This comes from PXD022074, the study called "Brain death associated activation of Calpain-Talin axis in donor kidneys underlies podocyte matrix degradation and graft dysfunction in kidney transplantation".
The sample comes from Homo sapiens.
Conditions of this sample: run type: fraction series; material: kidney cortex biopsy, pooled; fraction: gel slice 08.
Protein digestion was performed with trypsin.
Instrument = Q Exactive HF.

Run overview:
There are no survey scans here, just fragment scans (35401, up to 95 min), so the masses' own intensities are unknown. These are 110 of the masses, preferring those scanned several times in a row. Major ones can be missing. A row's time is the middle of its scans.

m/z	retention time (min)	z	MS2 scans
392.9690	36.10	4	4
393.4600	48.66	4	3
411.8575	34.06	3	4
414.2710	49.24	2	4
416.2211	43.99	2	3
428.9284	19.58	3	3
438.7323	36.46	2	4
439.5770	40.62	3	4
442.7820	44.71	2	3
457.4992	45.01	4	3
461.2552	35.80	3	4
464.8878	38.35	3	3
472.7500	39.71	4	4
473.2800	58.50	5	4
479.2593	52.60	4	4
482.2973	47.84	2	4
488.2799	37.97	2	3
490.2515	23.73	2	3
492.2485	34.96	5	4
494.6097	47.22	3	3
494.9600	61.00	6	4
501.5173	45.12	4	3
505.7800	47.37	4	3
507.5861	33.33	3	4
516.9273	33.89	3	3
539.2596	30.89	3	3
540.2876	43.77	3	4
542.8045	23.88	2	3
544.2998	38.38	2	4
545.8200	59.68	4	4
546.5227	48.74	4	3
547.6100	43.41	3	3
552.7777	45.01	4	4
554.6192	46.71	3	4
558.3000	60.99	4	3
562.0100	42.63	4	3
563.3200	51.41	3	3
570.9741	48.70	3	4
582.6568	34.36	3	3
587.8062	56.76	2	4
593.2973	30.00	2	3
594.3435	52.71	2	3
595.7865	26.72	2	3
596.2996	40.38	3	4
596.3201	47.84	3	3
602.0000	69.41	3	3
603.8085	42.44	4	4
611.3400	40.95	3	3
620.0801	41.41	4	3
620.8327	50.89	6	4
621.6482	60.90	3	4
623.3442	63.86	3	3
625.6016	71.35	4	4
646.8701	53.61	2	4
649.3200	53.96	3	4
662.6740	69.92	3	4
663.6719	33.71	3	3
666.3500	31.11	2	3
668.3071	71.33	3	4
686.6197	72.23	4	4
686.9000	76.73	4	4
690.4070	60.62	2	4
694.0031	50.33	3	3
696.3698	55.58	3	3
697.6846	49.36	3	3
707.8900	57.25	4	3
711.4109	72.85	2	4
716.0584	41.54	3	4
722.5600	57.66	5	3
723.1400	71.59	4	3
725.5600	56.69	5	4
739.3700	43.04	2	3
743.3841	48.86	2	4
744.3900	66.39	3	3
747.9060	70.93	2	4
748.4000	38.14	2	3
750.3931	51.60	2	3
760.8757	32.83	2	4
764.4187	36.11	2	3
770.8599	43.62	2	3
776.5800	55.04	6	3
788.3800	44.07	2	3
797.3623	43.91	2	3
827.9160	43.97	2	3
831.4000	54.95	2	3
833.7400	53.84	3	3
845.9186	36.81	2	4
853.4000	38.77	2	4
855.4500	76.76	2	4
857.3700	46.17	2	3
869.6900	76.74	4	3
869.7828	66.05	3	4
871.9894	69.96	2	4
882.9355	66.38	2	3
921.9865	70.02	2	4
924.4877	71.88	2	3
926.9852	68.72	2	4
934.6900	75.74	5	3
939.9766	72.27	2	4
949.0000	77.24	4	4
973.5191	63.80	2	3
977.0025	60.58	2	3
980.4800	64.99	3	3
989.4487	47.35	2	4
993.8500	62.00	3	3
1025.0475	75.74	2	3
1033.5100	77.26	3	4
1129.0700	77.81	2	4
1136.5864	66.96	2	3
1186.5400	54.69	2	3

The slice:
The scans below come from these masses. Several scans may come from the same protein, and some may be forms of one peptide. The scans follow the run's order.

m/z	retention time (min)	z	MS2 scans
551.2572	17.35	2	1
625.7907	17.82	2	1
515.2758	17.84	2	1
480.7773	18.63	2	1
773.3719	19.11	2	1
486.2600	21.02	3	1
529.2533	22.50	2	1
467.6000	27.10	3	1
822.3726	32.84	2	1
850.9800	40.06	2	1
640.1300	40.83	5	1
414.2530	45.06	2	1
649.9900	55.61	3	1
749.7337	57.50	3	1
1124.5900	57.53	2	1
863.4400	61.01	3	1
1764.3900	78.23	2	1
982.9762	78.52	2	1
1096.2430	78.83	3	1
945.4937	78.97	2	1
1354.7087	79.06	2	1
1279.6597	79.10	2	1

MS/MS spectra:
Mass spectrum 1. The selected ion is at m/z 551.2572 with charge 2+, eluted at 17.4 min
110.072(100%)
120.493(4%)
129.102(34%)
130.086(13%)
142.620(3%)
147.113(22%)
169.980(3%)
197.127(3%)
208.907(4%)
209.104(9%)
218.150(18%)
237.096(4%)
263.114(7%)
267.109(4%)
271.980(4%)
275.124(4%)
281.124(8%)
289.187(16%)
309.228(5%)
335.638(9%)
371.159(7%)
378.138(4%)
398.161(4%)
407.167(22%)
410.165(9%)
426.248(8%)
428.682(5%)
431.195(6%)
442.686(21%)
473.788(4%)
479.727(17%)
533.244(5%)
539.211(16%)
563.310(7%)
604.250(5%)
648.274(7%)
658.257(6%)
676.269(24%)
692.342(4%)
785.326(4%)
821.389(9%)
Peptide: (ac)-THEEHHAAK
Confidence: confident, 99%
Peak annotations:
| m/z | ion |
|---|---|
| 147.113 | y1 |
| 218.150 | y2 |
| 289.187 | y3 |
| 426.248 | y4 |
| 563.310 | y5 |
| 692.342 | y6 |
| 821.389 | y7 |
| 479.727 | y8++ |
| 281.124 | b2 |
| 410.165 | b3 |
| 539.211 | b4 |
| 676.269 | b5 |
| 407.167 | b6++ |
| 442.686 | b7++ |
| 129.102 | y1-H2O |
| 130.086 | y1-NH3 |
| 263.114 | b2-H2O |
| 658.257 | b5-H2O |
| 398.161 | b6-H2O++ |
| 648.274 | a5 |
| 209.104 | internal HA |
| 267.109 | internal HE |
| 275.124 | internal HH |
| 110.072 | Imm-H |

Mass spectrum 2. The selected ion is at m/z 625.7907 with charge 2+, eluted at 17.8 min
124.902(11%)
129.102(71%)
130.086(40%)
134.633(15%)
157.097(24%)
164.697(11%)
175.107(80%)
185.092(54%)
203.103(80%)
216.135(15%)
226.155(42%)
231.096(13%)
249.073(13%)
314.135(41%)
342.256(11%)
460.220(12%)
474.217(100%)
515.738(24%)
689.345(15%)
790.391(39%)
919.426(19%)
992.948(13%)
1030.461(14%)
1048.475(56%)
Peptide: TTEETSKPKDD
Confidence: confident, 99%
Peak annotations:
| m/z | ion |
|---|---|
| 249.073 | y2 |
| 474.217 | y4 |
| 689.345 | y6 |
| 790.391 | y7 |
| 919.426 | y8 |
| 460.220 | y8++ |
| 1048.475 | y9 |
| 203.103 | b2 |
| 1030.461 | y9-H2O |
| 515.738 | y9-H2O++ |
| 185.092 | b2-H2O |
| 314.135 | b3-H2O |
| 175.107 | a2 |
| 216.135 | internal SK |
| 226.155 | internal KP |
| 231.096 | internal TE |

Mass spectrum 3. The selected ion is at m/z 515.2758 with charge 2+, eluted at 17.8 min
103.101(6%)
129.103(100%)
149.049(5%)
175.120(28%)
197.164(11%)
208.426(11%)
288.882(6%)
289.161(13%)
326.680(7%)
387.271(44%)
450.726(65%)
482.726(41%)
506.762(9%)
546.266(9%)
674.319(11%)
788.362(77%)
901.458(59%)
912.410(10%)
Peptide: KLNQQENR
Confidence: confident, 99%
Peak annotations:
| m/z | ion |
|---|---|
| 175.120 | y1 |
| 289.161 | y2 |
| 546.266 | y4 |
| 674.319 | y5 |
| 788.362 | y6 |
| 901.458 | y7 |
| 506.762 | p-NH3++ |

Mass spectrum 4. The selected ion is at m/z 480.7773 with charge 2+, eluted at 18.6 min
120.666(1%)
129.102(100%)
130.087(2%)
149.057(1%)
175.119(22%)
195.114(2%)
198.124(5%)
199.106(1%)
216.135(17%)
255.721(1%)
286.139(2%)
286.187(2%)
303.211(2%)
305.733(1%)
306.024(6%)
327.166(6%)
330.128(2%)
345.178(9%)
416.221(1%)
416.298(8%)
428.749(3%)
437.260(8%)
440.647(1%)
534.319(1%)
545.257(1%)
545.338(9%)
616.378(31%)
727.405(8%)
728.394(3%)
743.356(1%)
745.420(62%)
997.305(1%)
Peptide: SKEAEIKR
Confidence: confident, 99%
Peak annotations:
| m/z | ion |
|---|---|
| 175.119 | y1 |
| 303.211 | y2 |
| 416.298 | y3 |
| 545.338 | y4 |
| 616.378 | y5 |
| 745.420 | y6 |
| 437.260 | y7++ |
| 216.135 | b2 |
| 345.178 | b3 |
| 545.257 | b5 |
| 286.187 | y2-NH3 |
| 727.405 | y6-H2O |
| 728.394 | y6-NH3 |
| 428.749 | y7-NH3++ |
| 198.124 | b2-H2O |
| 199.106 | b2-NH3 |
| 327.166 | b3-H2O |
| 330.128 | internal EAE |

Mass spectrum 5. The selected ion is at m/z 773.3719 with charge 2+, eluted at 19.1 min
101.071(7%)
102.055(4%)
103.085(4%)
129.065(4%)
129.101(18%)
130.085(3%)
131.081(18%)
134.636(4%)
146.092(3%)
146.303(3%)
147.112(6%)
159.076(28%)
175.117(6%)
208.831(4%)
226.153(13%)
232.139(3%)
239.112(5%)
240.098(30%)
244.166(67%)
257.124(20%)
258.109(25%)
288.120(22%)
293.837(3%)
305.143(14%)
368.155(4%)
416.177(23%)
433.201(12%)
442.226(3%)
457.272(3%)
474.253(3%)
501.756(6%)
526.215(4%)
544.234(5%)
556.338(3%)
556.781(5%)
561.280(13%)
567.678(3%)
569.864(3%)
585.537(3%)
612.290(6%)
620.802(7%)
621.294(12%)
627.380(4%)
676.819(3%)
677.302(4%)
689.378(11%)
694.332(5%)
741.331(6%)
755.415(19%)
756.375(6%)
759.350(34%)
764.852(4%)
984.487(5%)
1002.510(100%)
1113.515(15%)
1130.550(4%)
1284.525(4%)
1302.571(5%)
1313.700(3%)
Peptide: SAEQQPSEKSTEPK
Confidence: confident, 99%
Peak annotations:
| m/z | ion |
|---|---|
| 147.112 | y1 |
| 244.166 | y2 |
| 474.253 | y4 |
| 561.280 | y5 |
| 689.378 | y6 |
| 1002.510 | y9 |
| 501.756 | y9++ |
| 1130.550 | y10 |
| 694.332 | y12++ |
| 159.076 | b2 |
| 288.120 | b3 |
| 416.177 | b4 |
| 544.234 | b5 |
| 1302.571 | b12 |
| 129.101 | y1-H2O |
| 130.085 | y1-NH3 |
| 226.153 | y2-H2O |
| 984.487 | y9-H2O |
| 1113.515 | y10-NH3 |
| 556.781 | y10-H2O++ |
| 620.802 | y11-H2O++ |
| 621.294 | y11-NH3++ |
| 526.215 | b5-H2O |
| 131.081 | a2 |
| 764.852 | p-NH3++ |
| 240.098 | internal EQ-H2O |
| 257.124 | internal QQ |
| 258.109 | internal EQ |
| 442.226 | internal PSEK |
| 101.071 | Imm-Q |
| 102.055 | Imm-E |

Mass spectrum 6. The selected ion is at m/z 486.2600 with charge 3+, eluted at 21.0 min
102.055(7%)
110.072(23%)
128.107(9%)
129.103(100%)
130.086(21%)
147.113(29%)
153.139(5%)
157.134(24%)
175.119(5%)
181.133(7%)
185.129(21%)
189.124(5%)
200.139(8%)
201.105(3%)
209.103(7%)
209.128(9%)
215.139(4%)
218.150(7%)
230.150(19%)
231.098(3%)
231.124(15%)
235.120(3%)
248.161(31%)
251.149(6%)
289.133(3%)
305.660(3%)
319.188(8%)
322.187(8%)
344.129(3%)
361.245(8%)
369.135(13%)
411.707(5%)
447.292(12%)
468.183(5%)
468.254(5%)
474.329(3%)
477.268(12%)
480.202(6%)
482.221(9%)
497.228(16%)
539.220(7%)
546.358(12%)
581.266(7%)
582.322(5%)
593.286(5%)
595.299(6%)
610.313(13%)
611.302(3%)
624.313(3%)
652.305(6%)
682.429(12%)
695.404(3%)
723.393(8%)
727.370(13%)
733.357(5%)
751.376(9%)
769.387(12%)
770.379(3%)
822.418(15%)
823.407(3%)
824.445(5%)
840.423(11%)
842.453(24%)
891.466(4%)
Peptide: AKHPMDTEVTKAK picked at isotope +1
Confidence: confident, 99%
Peak annotations:
| m/z | ion |
|---|---|
| 147.113 | y1 |
| 218.150 | y2 |
| 447.292 | y4 |
| 546.358 | y5 |
| 200.139 | b2 |
| 129.103 | y1-H2O |
| 130.086 | y1-NH3 |
| 319.188 | b3-H2O |
| 611.302 | b11-NH3++ |
| 102.055 | Imm-E |
| 110.072 | Imm-H |

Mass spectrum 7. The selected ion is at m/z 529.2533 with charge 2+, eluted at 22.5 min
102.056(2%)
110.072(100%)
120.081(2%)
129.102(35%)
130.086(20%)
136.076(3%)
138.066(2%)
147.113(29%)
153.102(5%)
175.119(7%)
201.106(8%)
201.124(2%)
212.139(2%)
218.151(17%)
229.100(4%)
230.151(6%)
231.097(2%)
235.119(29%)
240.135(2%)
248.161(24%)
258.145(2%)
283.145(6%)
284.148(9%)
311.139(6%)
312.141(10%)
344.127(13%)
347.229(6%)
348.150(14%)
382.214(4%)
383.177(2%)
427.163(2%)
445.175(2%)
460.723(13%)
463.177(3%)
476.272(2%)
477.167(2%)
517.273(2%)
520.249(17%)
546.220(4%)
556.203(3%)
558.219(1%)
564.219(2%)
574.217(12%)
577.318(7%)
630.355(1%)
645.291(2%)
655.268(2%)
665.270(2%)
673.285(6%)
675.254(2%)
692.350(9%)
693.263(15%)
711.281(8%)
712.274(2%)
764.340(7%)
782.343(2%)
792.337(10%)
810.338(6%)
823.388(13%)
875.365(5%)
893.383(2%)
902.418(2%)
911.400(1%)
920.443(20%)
Peptide: HPMDTEVTK
Confidence: confident, 99%
Peak annotations:
| m/z | ion |
|---|---|
| 147.113 | y1 |
| 248.161 | y2 |
| 347.229 | y3 |
| 476.272 | y4 |
| 577.318 | y5 |
| 692.350 | y6 |
| 823.388 | y7 |
| 920.443 | y8 |
| 460.723 | y8++ |
| 235.119 | b2 |
| 711.281 | b6 |
| 810.338 | b7 |
| 911.400 | b8 |
| 129.102 | y1-H2O |
| 130.086 | y1-NH3 |
| 230.151 | y2-H2O |
| 902.418 | y8-H2O |
| 348.150 | b3-H2O |
| 463.177 | b4-H2O |
| 564.219 | b5-H2O |
| 693.263 | b6-H2O |
| 792.337 | b7-H2O |
| 893.383 | b8-H2O |
| 520.249 | p-H2O++ |
| 201.106 | internal PM-CO |
| 201.124 | internal VT |
| 229.100 | internal PM |
| 231.097 | internal TE |
| 344.127 | internal PMD |
| 445.175 | internal PMDT |
| 477.167 | internal MDTE |
| 574.217 | internal PMDTE |
| 673.285 | internal PMDTEV |
| 102.056 | Imm-E |
| 110.072 | Imm-H |

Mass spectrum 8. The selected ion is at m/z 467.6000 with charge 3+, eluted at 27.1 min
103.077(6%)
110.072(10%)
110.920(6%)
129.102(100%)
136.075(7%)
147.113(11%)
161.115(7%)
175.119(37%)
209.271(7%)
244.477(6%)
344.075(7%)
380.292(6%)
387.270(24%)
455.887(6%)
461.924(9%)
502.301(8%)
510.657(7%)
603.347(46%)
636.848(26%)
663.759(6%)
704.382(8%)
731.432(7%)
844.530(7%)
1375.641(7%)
Peptide: KGQENLKTDLVR
Confidence: confident, 99%
Peak annotations:
| m/z | ion |
|---|---|
| 175.119 | y1 |
| 387.270 | y3 |
| 502.301 | y4 |
| 603.347 | y5 |
| 731.432 | y6 |
| 844.530 | y7 |
| 636.848 | y11++ |
| 461.924 | p-NH3+++ |

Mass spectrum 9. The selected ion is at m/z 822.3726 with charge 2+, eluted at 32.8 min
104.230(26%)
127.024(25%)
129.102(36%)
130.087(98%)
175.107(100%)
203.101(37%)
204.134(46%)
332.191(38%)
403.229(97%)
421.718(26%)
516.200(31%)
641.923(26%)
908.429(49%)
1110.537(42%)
Peptide: TTDDTTTDNYIAQGK
Confidence: probable, 90%
Peak annotations:
| m/z | ion |
|---|---|
| 204.134 | y2 |
| 332.191 | y3 |
| 403.229 | y4 |
| 908.429 | y8 |
| 1110.537 | y10 |
| 203.101 | b2 |
| 129.102 | y1-H2O |
| 130.087 | y1-NH3 |
| 516.200 | b5-H2O |
| 175.107 | a2 |

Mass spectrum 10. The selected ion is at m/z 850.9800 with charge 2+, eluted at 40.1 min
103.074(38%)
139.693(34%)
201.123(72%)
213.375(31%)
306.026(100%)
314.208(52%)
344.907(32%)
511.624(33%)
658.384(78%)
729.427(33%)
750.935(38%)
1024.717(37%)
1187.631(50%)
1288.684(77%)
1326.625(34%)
Peptide: SILVTSQDKAPSVISR
Confidence: probable, 90%
Peak annotations:
| m/z | ion |
|---|---|
| 658.384 | y6 |
| 1187.631 | y11 |
| 1288.684 | y12 |
| 750.935 | y14++ |
| 201.123 | b2 |
| 314.208 | b3 |
| 729.427 | b7 |

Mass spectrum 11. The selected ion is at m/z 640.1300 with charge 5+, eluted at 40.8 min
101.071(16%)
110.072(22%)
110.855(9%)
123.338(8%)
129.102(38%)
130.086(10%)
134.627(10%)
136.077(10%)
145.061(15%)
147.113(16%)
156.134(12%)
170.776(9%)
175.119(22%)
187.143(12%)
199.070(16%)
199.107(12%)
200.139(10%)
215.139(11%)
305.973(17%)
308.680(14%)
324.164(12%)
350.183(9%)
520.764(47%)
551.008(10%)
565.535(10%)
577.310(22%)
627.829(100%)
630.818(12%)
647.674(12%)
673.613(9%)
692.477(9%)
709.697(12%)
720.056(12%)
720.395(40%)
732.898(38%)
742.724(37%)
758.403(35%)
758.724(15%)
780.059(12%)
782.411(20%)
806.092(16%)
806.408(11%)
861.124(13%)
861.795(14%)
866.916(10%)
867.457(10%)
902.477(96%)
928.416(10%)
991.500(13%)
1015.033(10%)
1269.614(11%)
Peptide: GSSGPTQIN(deam)QVVSHPNQPLTITAHDDRGIR
Confidence: possible, 40%
Close rivals: GSSGPTQINQVVSHPNQPLTITAHDDRGIR picked at isotope +1 - unlikely, 30%; GSSGPTQINQ(deam)VVSHPNQPLTITAHDDRGIR - unlikely, 10%; GSSGPTQ(deam)INQVVSHPNQPLTITAHDDRGIR - unlikely, 10%
Peak annotations (best match):
| m/z | ion |
|---|---|
| 175.119 | y1 |
| 308.680 | y5++ |
| 520.764 | y9++ |
| 577.310 | y10++ |
| 627.829 | y11++ |
| 732.898 | y13++ |
| 902.477 | y16++ |
| 647.674 | y17+++ |
| 709.697 | y19+++ |
| 742.724 | y20+++ |
| 145.061 | b2 |
| 866.916 | b17++ |
| 187.143 | internal LT-CO |
| 199.107 | internal PT |
| 215.139 | internal LT |
| 324.164 | internal VSH |
| 101.071 | Imm-Q |
| 110.072 | Imm-H |

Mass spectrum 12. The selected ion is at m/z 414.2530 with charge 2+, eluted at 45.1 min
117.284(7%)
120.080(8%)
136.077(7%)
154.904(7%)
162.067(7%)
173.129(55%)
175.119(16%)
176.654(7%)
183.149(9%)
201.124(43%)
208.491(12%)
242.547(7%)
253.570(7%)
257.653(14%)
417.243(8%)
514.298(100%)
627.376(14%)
Peptide: SLIPLER
Confidence: confident, 98%
Peak annotations:
| m/z | ion |
|---|---|
| 175.119 | y1 |
| 417.243 | y3 |
| 514.298 | y4 |
| 257.653 | y4++ |
| 627.376 | y5 |
| 201.124 | b2 |
| 173.129 | a2 |

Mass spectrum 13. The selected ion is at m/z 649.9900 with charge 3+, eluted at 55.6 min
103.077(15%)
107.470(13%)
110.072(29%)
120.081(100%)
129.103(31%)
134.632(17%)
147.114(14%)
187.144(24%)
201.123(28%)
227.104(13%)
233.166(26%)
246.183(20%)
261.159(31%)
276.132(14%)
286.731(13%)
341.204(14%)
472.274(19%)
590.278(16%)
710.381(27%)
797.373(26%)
Peptide: none found

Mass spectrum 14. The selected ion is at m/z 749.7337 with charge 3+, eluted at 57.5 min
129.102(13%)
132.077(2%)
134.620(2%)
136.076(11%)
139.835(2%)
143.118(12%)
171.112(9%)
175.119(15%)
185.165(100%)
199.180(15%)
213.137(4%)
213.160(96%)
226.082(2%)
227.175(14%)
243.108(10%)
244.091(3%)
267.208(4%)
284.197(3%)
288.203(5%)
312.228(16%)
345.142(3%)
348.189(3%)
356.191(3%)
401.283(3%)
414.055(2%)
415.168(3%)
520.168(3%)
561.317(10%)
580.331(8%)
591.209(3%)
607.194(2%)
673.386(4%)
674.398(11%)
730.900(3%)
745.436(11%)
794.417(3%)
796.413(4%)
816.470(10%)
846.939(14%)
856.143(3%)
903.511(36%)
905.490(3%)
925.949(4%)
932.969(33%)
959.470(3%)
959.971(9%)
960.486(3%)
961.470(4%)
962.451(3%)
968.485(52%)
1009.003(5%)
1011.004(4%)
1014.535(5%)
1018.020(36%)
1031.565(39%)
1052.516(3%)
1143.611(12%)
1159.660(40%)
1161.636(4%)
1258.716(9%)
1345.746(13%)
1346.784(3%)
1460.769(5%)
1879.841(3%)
Peptide: VLVAGDTMDSVKQSAALC(cam)LLR
Confidence: confident, 99%
Peak annotations:
| m/z | ion |
|---|---|
| 175.119 | y1 |
| 288.203 | y2 |
| 401.283 | y3 |
| 561.317 | y4 |
| 674.398 | y5 |
| 745.436 | y6 |
| 816.470 | y7 |
| 903.511 | y8 |
| 1031.565 | y9 |
| 1159.660 | y10 |
| 580.331 | y10++ |
| 1258.716 | y11 |
| 1345.746 | y12 |
| 673.386 | y12++ |
| 1460.769 | y13 |
| 730.900 | y13++ |
| 796.413 | y14++ |
| 846.939 | y15++ |
| 932.969 | y17++ |
| 968.485 | y18++ |
| 1018.020 | y19++ |
| 213.160 | b2 |
| 312.228 | b3 |
| 1014.535 | y9-NH3 |
| 959.470 | y18-H2O++ |
| 959.971 | y18-NH3++ |
| 1009.003 | y19-H2O++ |
| 185.165 | a2 |
| 143.118 | internal VA-CO |
| 171.112 | internal VA |
| 199.180 | internal LL-CO |
| 227.175 | internal LL |
| 244.091 | internal AGD |
| 284.197 | internal LVA |
| 345.142 | internal AGDT |

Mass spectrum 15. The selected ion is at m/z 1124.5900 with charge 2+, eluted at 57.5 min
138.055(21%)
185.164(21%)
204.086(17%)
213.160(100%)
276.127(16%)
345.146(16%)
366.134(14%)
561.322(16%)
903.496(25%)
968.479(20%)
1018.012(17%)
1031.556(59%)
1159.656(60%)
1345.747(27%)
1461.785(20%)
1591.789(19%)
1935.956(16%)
Peptide: VLVAGDTMDSVKQSAALC(cam)LLR picked at isotope +1
Confidence: probable, 90%
Peak annotations:
| m/z | ion |
|---|---|
| 561.322 | y4 |
| 903.496 | y8 |
| 1031.556 | y9 |
| 1159.656 | y10 |
| 1345.747 | y12 |
| 1591.789 | y14 |
| 1935.956 | y18 |
| 968.479 | y18++ |
| 1018.012 | y19++ |
| 213.160 | b2 |
| 185.164 | a2 |

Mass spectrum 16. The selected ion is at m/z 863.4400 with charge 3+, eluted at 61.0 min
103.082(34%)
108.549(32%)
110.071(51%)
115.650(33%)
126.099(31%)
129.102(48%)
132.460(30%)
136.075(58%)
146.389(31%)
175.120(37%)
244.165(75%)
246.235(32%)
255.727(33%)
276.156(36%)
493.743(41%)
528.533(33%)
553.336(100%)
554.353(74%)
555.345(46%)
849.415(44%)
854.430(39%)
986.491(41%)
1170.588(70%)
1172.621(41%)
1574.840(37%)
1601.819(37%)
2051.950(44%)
Peptide: NDLASRNPTFMGLALHC(cam)IASVGSR picked at isotope +1
Confidence: possible, 55%
Peak annotations:
| m/z | ion |
|---|---|
| 175.120 | y1 |
| 849.415 | y8 |
| 986.491 | y9 |
| 493.743 | y9++ |
| 1170.588 | y11 |
| 1601.819 | b15 |
| 110.071 | Imm-H |

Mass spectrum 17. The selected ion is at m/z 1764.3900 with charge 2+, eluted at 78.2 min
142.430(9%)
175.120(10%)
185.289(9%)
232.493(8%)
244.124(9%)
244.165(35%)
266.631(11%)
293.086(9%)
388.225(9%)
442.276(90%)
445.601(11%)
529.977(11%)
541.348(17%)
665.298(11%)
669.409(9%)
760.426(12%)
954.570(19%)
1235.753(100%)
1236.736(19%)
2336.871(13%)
Peptide: AVENTVQEAVGQDEAVYMEEVPLALTAQVPGLR picked at isotope +1
Confidence: possible, 45%
Close rivals: AVEN(deam)TVQEAVGQDEAVYMEEVPLALTAQVPGLR - unlikely, 10%
Peak annotations (best match):
| m/z | ion |
|---|---|
| 175.120 | y1 |
| 442.276 | y4 |
| 541.348 | y5 |
| 669.409 | y6 |
| 954.570 | y9 |
| 1235.753 | y12 |

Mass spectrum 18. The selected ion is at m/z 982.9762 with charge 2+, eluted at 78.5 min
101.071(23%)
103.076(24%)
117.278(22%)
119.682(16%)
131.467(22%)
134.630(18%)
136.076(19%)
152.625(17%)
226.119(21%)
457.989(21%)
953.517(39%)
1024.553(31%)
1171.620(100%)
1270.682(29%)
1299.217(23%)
Peptide: YGQC(cam)WVFAGVFNTFLR
Confidence: probable, 90%
Peak annotations:
| m/z | ion |
|---|---|
| 953.517 | y8 |
| 1024.553 | y9 |
| 1171.620 | y10 |
| 1270.682 | y11 |
| 101.071 | Imm-Q |
| 136.076 | Imm-Y |

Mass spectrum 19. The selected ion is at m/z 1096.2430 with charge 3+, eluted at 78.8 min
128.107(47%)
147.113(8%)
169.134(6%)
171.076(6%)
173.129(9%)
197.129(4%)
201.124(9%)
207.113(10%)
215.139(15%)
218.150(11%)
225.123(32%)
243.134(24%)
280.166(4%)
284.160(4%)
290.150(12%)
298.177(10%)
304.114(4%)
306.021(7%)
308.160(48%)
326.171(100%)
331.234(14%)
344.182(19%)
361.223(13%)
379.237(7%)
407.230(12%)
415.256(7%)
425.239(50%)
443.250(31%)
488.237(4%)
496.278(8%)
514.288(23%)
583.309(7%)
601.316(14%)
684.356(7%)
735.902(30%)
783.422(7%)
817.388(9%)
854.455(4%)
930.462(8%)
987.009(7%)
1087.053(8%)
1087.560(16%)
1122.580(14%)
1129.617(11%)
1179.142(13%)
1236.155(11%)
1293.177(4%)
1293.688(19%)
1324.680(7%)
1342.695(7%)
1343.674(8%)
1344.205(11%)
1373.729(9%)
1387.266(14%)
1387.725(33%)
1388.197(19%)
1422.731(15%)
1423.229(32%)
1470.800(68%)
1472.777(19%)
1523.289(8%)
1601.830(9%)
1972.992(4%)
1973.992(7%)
Peptide: (ac)-LSTVASTDILATVLEEMPPFPERESSILAK
Confidence: probable, 90%
Peak annotations:
| m/z | ion |
|---|---|
| 147.113 | y1 |
| 218.150 | y2 |
| 331.234 | y3 |
| 1129.617 | y10 |
| 1373.729 | y12 |
| 1470.800 | y13 |
| 735.902 | y13++ |
| 1601.830 | y14 |
| 1972.992 | y17 |
| 987.009 | y17++ |
| 1087.053 | y19++ |
| 1122.580 | y20++ |
| 1179.142 | y21++ |
| 1293.177 | y23++ |
| 1422.731 | y26++ |
| 243.134 | b2 |
| 344.182 | b3 |
| 443.250 | b4 |
| 514.288 | b5 |
| 601.316 | b6 |
| 817.388 | b8 |
| 930.462 | b9 |
| 201.124 | y2-NH3 |
| 225.123 | b2-H2O |
| 326.171 | b3-H2O |
| 425.239 | b4-H2O |
| 496.278 | b5-H2O |
| 583.309 | b6-H2O |
| 684.356 | b7-H2O |
| 128.107 | a1 |
| 215.139 | a2 |
| 415.256 | a4 |
| 304.114 | internal STD |
| 1087.560 | y19++ isotope |
| 1423.229 | y26++ isotope |
| 1973.992 | y17 isotope |

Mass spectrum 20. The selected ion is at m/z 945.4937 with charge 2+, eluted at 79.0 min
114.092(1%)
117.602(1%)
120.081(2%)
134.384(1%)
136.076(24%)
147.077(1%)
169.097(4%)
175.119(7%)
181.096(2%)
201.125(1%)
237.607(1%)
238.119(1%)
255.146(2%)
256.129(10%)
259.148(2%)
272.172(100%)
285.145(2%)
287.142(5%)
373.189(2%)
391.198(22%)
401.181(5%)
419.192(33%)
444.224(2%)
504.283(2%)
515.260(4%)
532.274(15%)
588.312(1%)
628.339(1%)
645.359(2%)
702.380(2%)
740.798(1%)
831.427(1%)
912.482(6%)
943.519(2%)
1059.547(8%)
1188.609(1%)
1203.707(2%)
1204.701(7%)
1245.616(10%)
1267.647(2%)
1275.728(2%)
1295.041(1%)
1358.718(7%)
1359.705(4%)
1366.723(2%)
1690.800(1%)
Peptide: (ac)-VGGYILGEFGNLIAGDPR
Confidence: probable, 90%
Peak annotations:
| m/z | ion |
|---|---|
| 175.119 | y1 |
| 272.172 | y2 |
| 444.224 | y4 |
| 515.260 | y5 |
| 628.339 | y6 |
| 912.482 | y9 |
| 1059.547 | y10 |
| 1188.609 | y11 |
| 1245.616 | y12 |
| 1358.718 | y13 |
| 256.129 | b3 |
| 419.192 | b4 |
| 532.274 | b5 |
| 645.359 | b6 |
| 702.380 | b7 |
| 831.427 | b8 |
| 255.146 | y2-NH3 |
| 181.096 | b2-H2O |
| 238.119 | b3-H2O |
| 401.181 | b4-H2O |
| 114.092 | a1 |
| 391.198 | a4 |
| 504.283 | a5 |
| 120.081 | Imm-F |
| 136.076 | Imm-Y |

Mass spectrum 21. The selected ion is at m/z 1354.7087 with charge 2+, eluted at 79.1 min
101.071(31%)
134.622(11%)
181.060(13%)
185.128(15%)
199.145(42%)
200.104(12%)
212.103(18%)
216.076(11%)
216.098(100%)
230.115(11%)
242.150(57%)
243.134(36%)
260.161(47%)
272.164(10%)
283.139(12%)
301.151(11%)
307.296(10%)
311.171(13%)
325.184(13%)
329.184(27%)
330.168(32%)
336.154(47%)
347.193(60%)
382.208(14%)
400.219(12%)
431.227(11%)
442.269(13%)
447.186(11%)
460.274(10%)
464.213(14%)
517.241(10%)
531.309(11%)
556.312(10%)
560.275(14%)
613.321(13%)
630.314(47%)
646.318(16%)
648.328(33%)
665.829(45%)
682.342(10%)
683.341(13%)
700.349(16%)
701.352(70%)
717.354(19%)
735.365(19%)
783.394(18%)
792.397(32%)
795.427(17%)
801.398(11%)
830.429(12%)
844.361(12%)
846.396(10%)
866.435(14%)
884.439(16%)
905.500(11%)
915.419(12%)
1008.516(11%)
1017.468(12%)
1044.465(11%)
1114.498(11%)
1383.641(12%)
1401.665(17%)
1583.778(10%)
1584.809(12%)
Peptide: VVAQGTGSTTDLEAALSIAQTYALSQL
Confidence: probable, 90%
Peak annotations:
| m/z | ion |
|---|---|
| 260.161 | y2 |
| 347.193 | y3 |
| 460.274 | y4 |
| 531.309 | y5 |
| 795.427 | y7 |
| 199.145 | b2 |
| 556.312 | b6 |
| 613.321 | b7 |
| 700.349 | b8 |
| 801.398 | b9 |
| 1017.468 | b11 |
| 1401.665 | b15 |
| 242.150 | y2-H2O |
| 243.134 | y2-NH3 |
| 329.184 | y3-H2O |
| 330.168 | y3-NH3 |
| 442.269 | y4-H2O |
| 682.342 | b8-H2O |
| 683.341 | b8-NH3 |
| 783.394 | b9-H2O |
| 884.439 | b10-H2O |
| 1383.641 | b15-H2O |
| 1583.778 | b17-H2O |
| 216.098 | internal GTG |
| 283.139 | internal AQT-H2O |
| 301.151 | internal AQT |
| 336.154 | internal TYA |
| 400.219 | internal SIAQ |
| 464.213 | internal AQTY |
| 101.071 | Imm-Q |

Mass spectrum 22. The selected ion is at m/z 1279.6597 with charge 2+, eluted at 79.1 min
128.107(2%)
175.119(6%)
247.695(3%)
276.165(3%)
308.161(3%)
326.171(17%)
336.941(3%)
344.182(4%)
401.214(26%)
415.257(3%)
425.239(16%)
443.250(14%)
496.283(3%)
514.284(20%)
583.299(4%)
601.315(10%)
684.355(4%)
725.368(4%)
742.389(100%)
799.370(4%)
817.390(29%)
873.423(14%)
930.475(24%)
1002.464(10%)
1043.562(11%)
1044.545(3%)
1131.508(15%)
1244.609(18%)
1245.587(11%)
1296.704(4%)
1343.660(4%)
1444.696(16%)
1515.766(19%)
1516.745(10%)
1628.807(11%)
Against scan 19, this peptide measures about 728.40 Da lighter. Recurring here: that scan's b3, b4, b5, b6, b8 and b9. Shifted by that mass: that scan's y10 to 401.214 (y3 here), y13 to 742.389 (y6 here), y14 to 873.423 (y7 here), y17 to 1244.609 (y10 here).
Peptide: (ac)-LSTVASTDILATVLEEMPPFPER
Confidence: probable, 90%
Peak annotations:
| m/z | ion |
|---|---|
| 175.119 | y1 |
| 401.214 | y3 |
| 742.389 | y6 |
| 873.423 | y7 |
| 1002.464 | y8 |
| 1131.508 | y9 |
| 1244.609 | y10 |
| 1343.660 | y11 |
| 1444.696 | y12 |
| 1515.766 | y13 |
| 1628.807 | y14 |
| 344.182 | b3 |
| 443.250 | b4 |
| 514.284 | b5 |
| 601.315 | b6 |
| 817.390 | b8 |
| 930.475 | b9 |
| 1043.562 | b10 |
| 725.368 | y6-NH3 |
| 326.171 | b3-H2O |
| 425.239 | b4-H2O |
| 496.283 | b5-H2O |
| 583.299 | b6-H2O |
| 684.355 | b7-H2O |
| 799.370 | b8-H2O |
| 1296.704 | b13-H2O |
| 128.107 | a1 |
| 415.257 | a4 |

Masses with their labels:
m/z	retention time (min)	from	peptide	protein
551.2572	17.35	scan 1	(ac)-THEEHHAAK	PFKM
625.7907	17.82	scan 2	TTEETSKPKDD	CAST
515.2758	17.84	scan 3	KLNQQENR	FILIP1L
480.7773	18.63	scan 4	SKEAEIKR	AP2A2 (or a close relative)
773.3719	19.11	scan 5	SAEQQPSEKSTEPK	CAST
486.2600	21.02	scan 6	AKHPMDTEVTKAK picked at isotope +1	AP2A2
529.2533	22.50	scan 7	HPMDTEVTK	AP2A2
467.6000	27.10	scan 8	KGQENLKTDLVR	STRN4
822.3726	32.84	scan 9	TTDDTTTDNYIAQGK	TRMT1L
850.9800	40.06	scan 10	SILVTSQDKAPSVISR	RGL2
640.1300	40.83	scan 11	GSSGPTQIN(deam)QVVSHPNQPLTITAHDDRGIR (uncertain)	STRN4
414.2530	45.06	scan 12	SLIPLER	FILIP1L
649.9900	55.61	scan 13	not assigned	-
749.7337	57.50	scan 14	VLVAGDTMDSVKQSAALC(cam)LLR	AP2A2
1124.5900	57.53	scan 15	VLVAGDTMDSVKQSAALC(cam)LLR picked at isotope +1	AP2A2
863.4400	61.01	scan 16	NDLASRNPTFMGLALHC(cam)IASVGSR picked at isotope +1 (uncertain)	AP2A2, if the peptide is right
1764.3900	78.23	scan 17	AVENTVQEAVGQDEAVYMEEVPLALTAQVPGLR picked at isotope +1 (only a guess)	AARS2, if the peptide is right
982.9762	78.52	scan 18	YGQC(cam)WVFAGVFNTFLR	F13A1
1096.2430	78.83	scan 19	(ac)-LSTVASTDILATVLEEMPPFPERESSILAK	AP2A2
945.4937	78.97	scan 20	(ac)-VGGYILGEFGNLIAGDPR	AP2A2 (or a close relative)
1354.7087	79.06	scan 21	VVAQGTGSTTDLEAALSIAQTYALSQL	AARS2
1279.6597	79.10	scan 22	(ac)-LSTVASTDILATVLEEMPPFPER	AP2A2

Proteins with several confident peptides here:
- Scans 2 and 5: 2 peptides of Calpastatin (CAST, P20810). These scans cover residues 87-100 and 698-708 of its 708 residues.
- Scans 3 and 12: 2 peptides of Filamin A-interacting protein 1-like (FILIP1L, Q4L180). These scans cover residues 749-756 and 814-820 of its 1135 residues.
- Scans 4, 6, 7, 14, 15, 19, 20 and 22: 7 peptides of AP-2 complex subunit alpha-2 (AP2A2, O94973). These scans cover residues 25-32, 154-174, 498-515, 585-614 and 857-869 of its 939 residues. 2 of the peptides could also come from a close relative. Scan 16 may belong here too.
- Scans 8 and 11: 2 peptides of Striatin-4 (STRN4, Q9NRL3). These scans cover residues 105-116 and 633-662 of its 753 residues.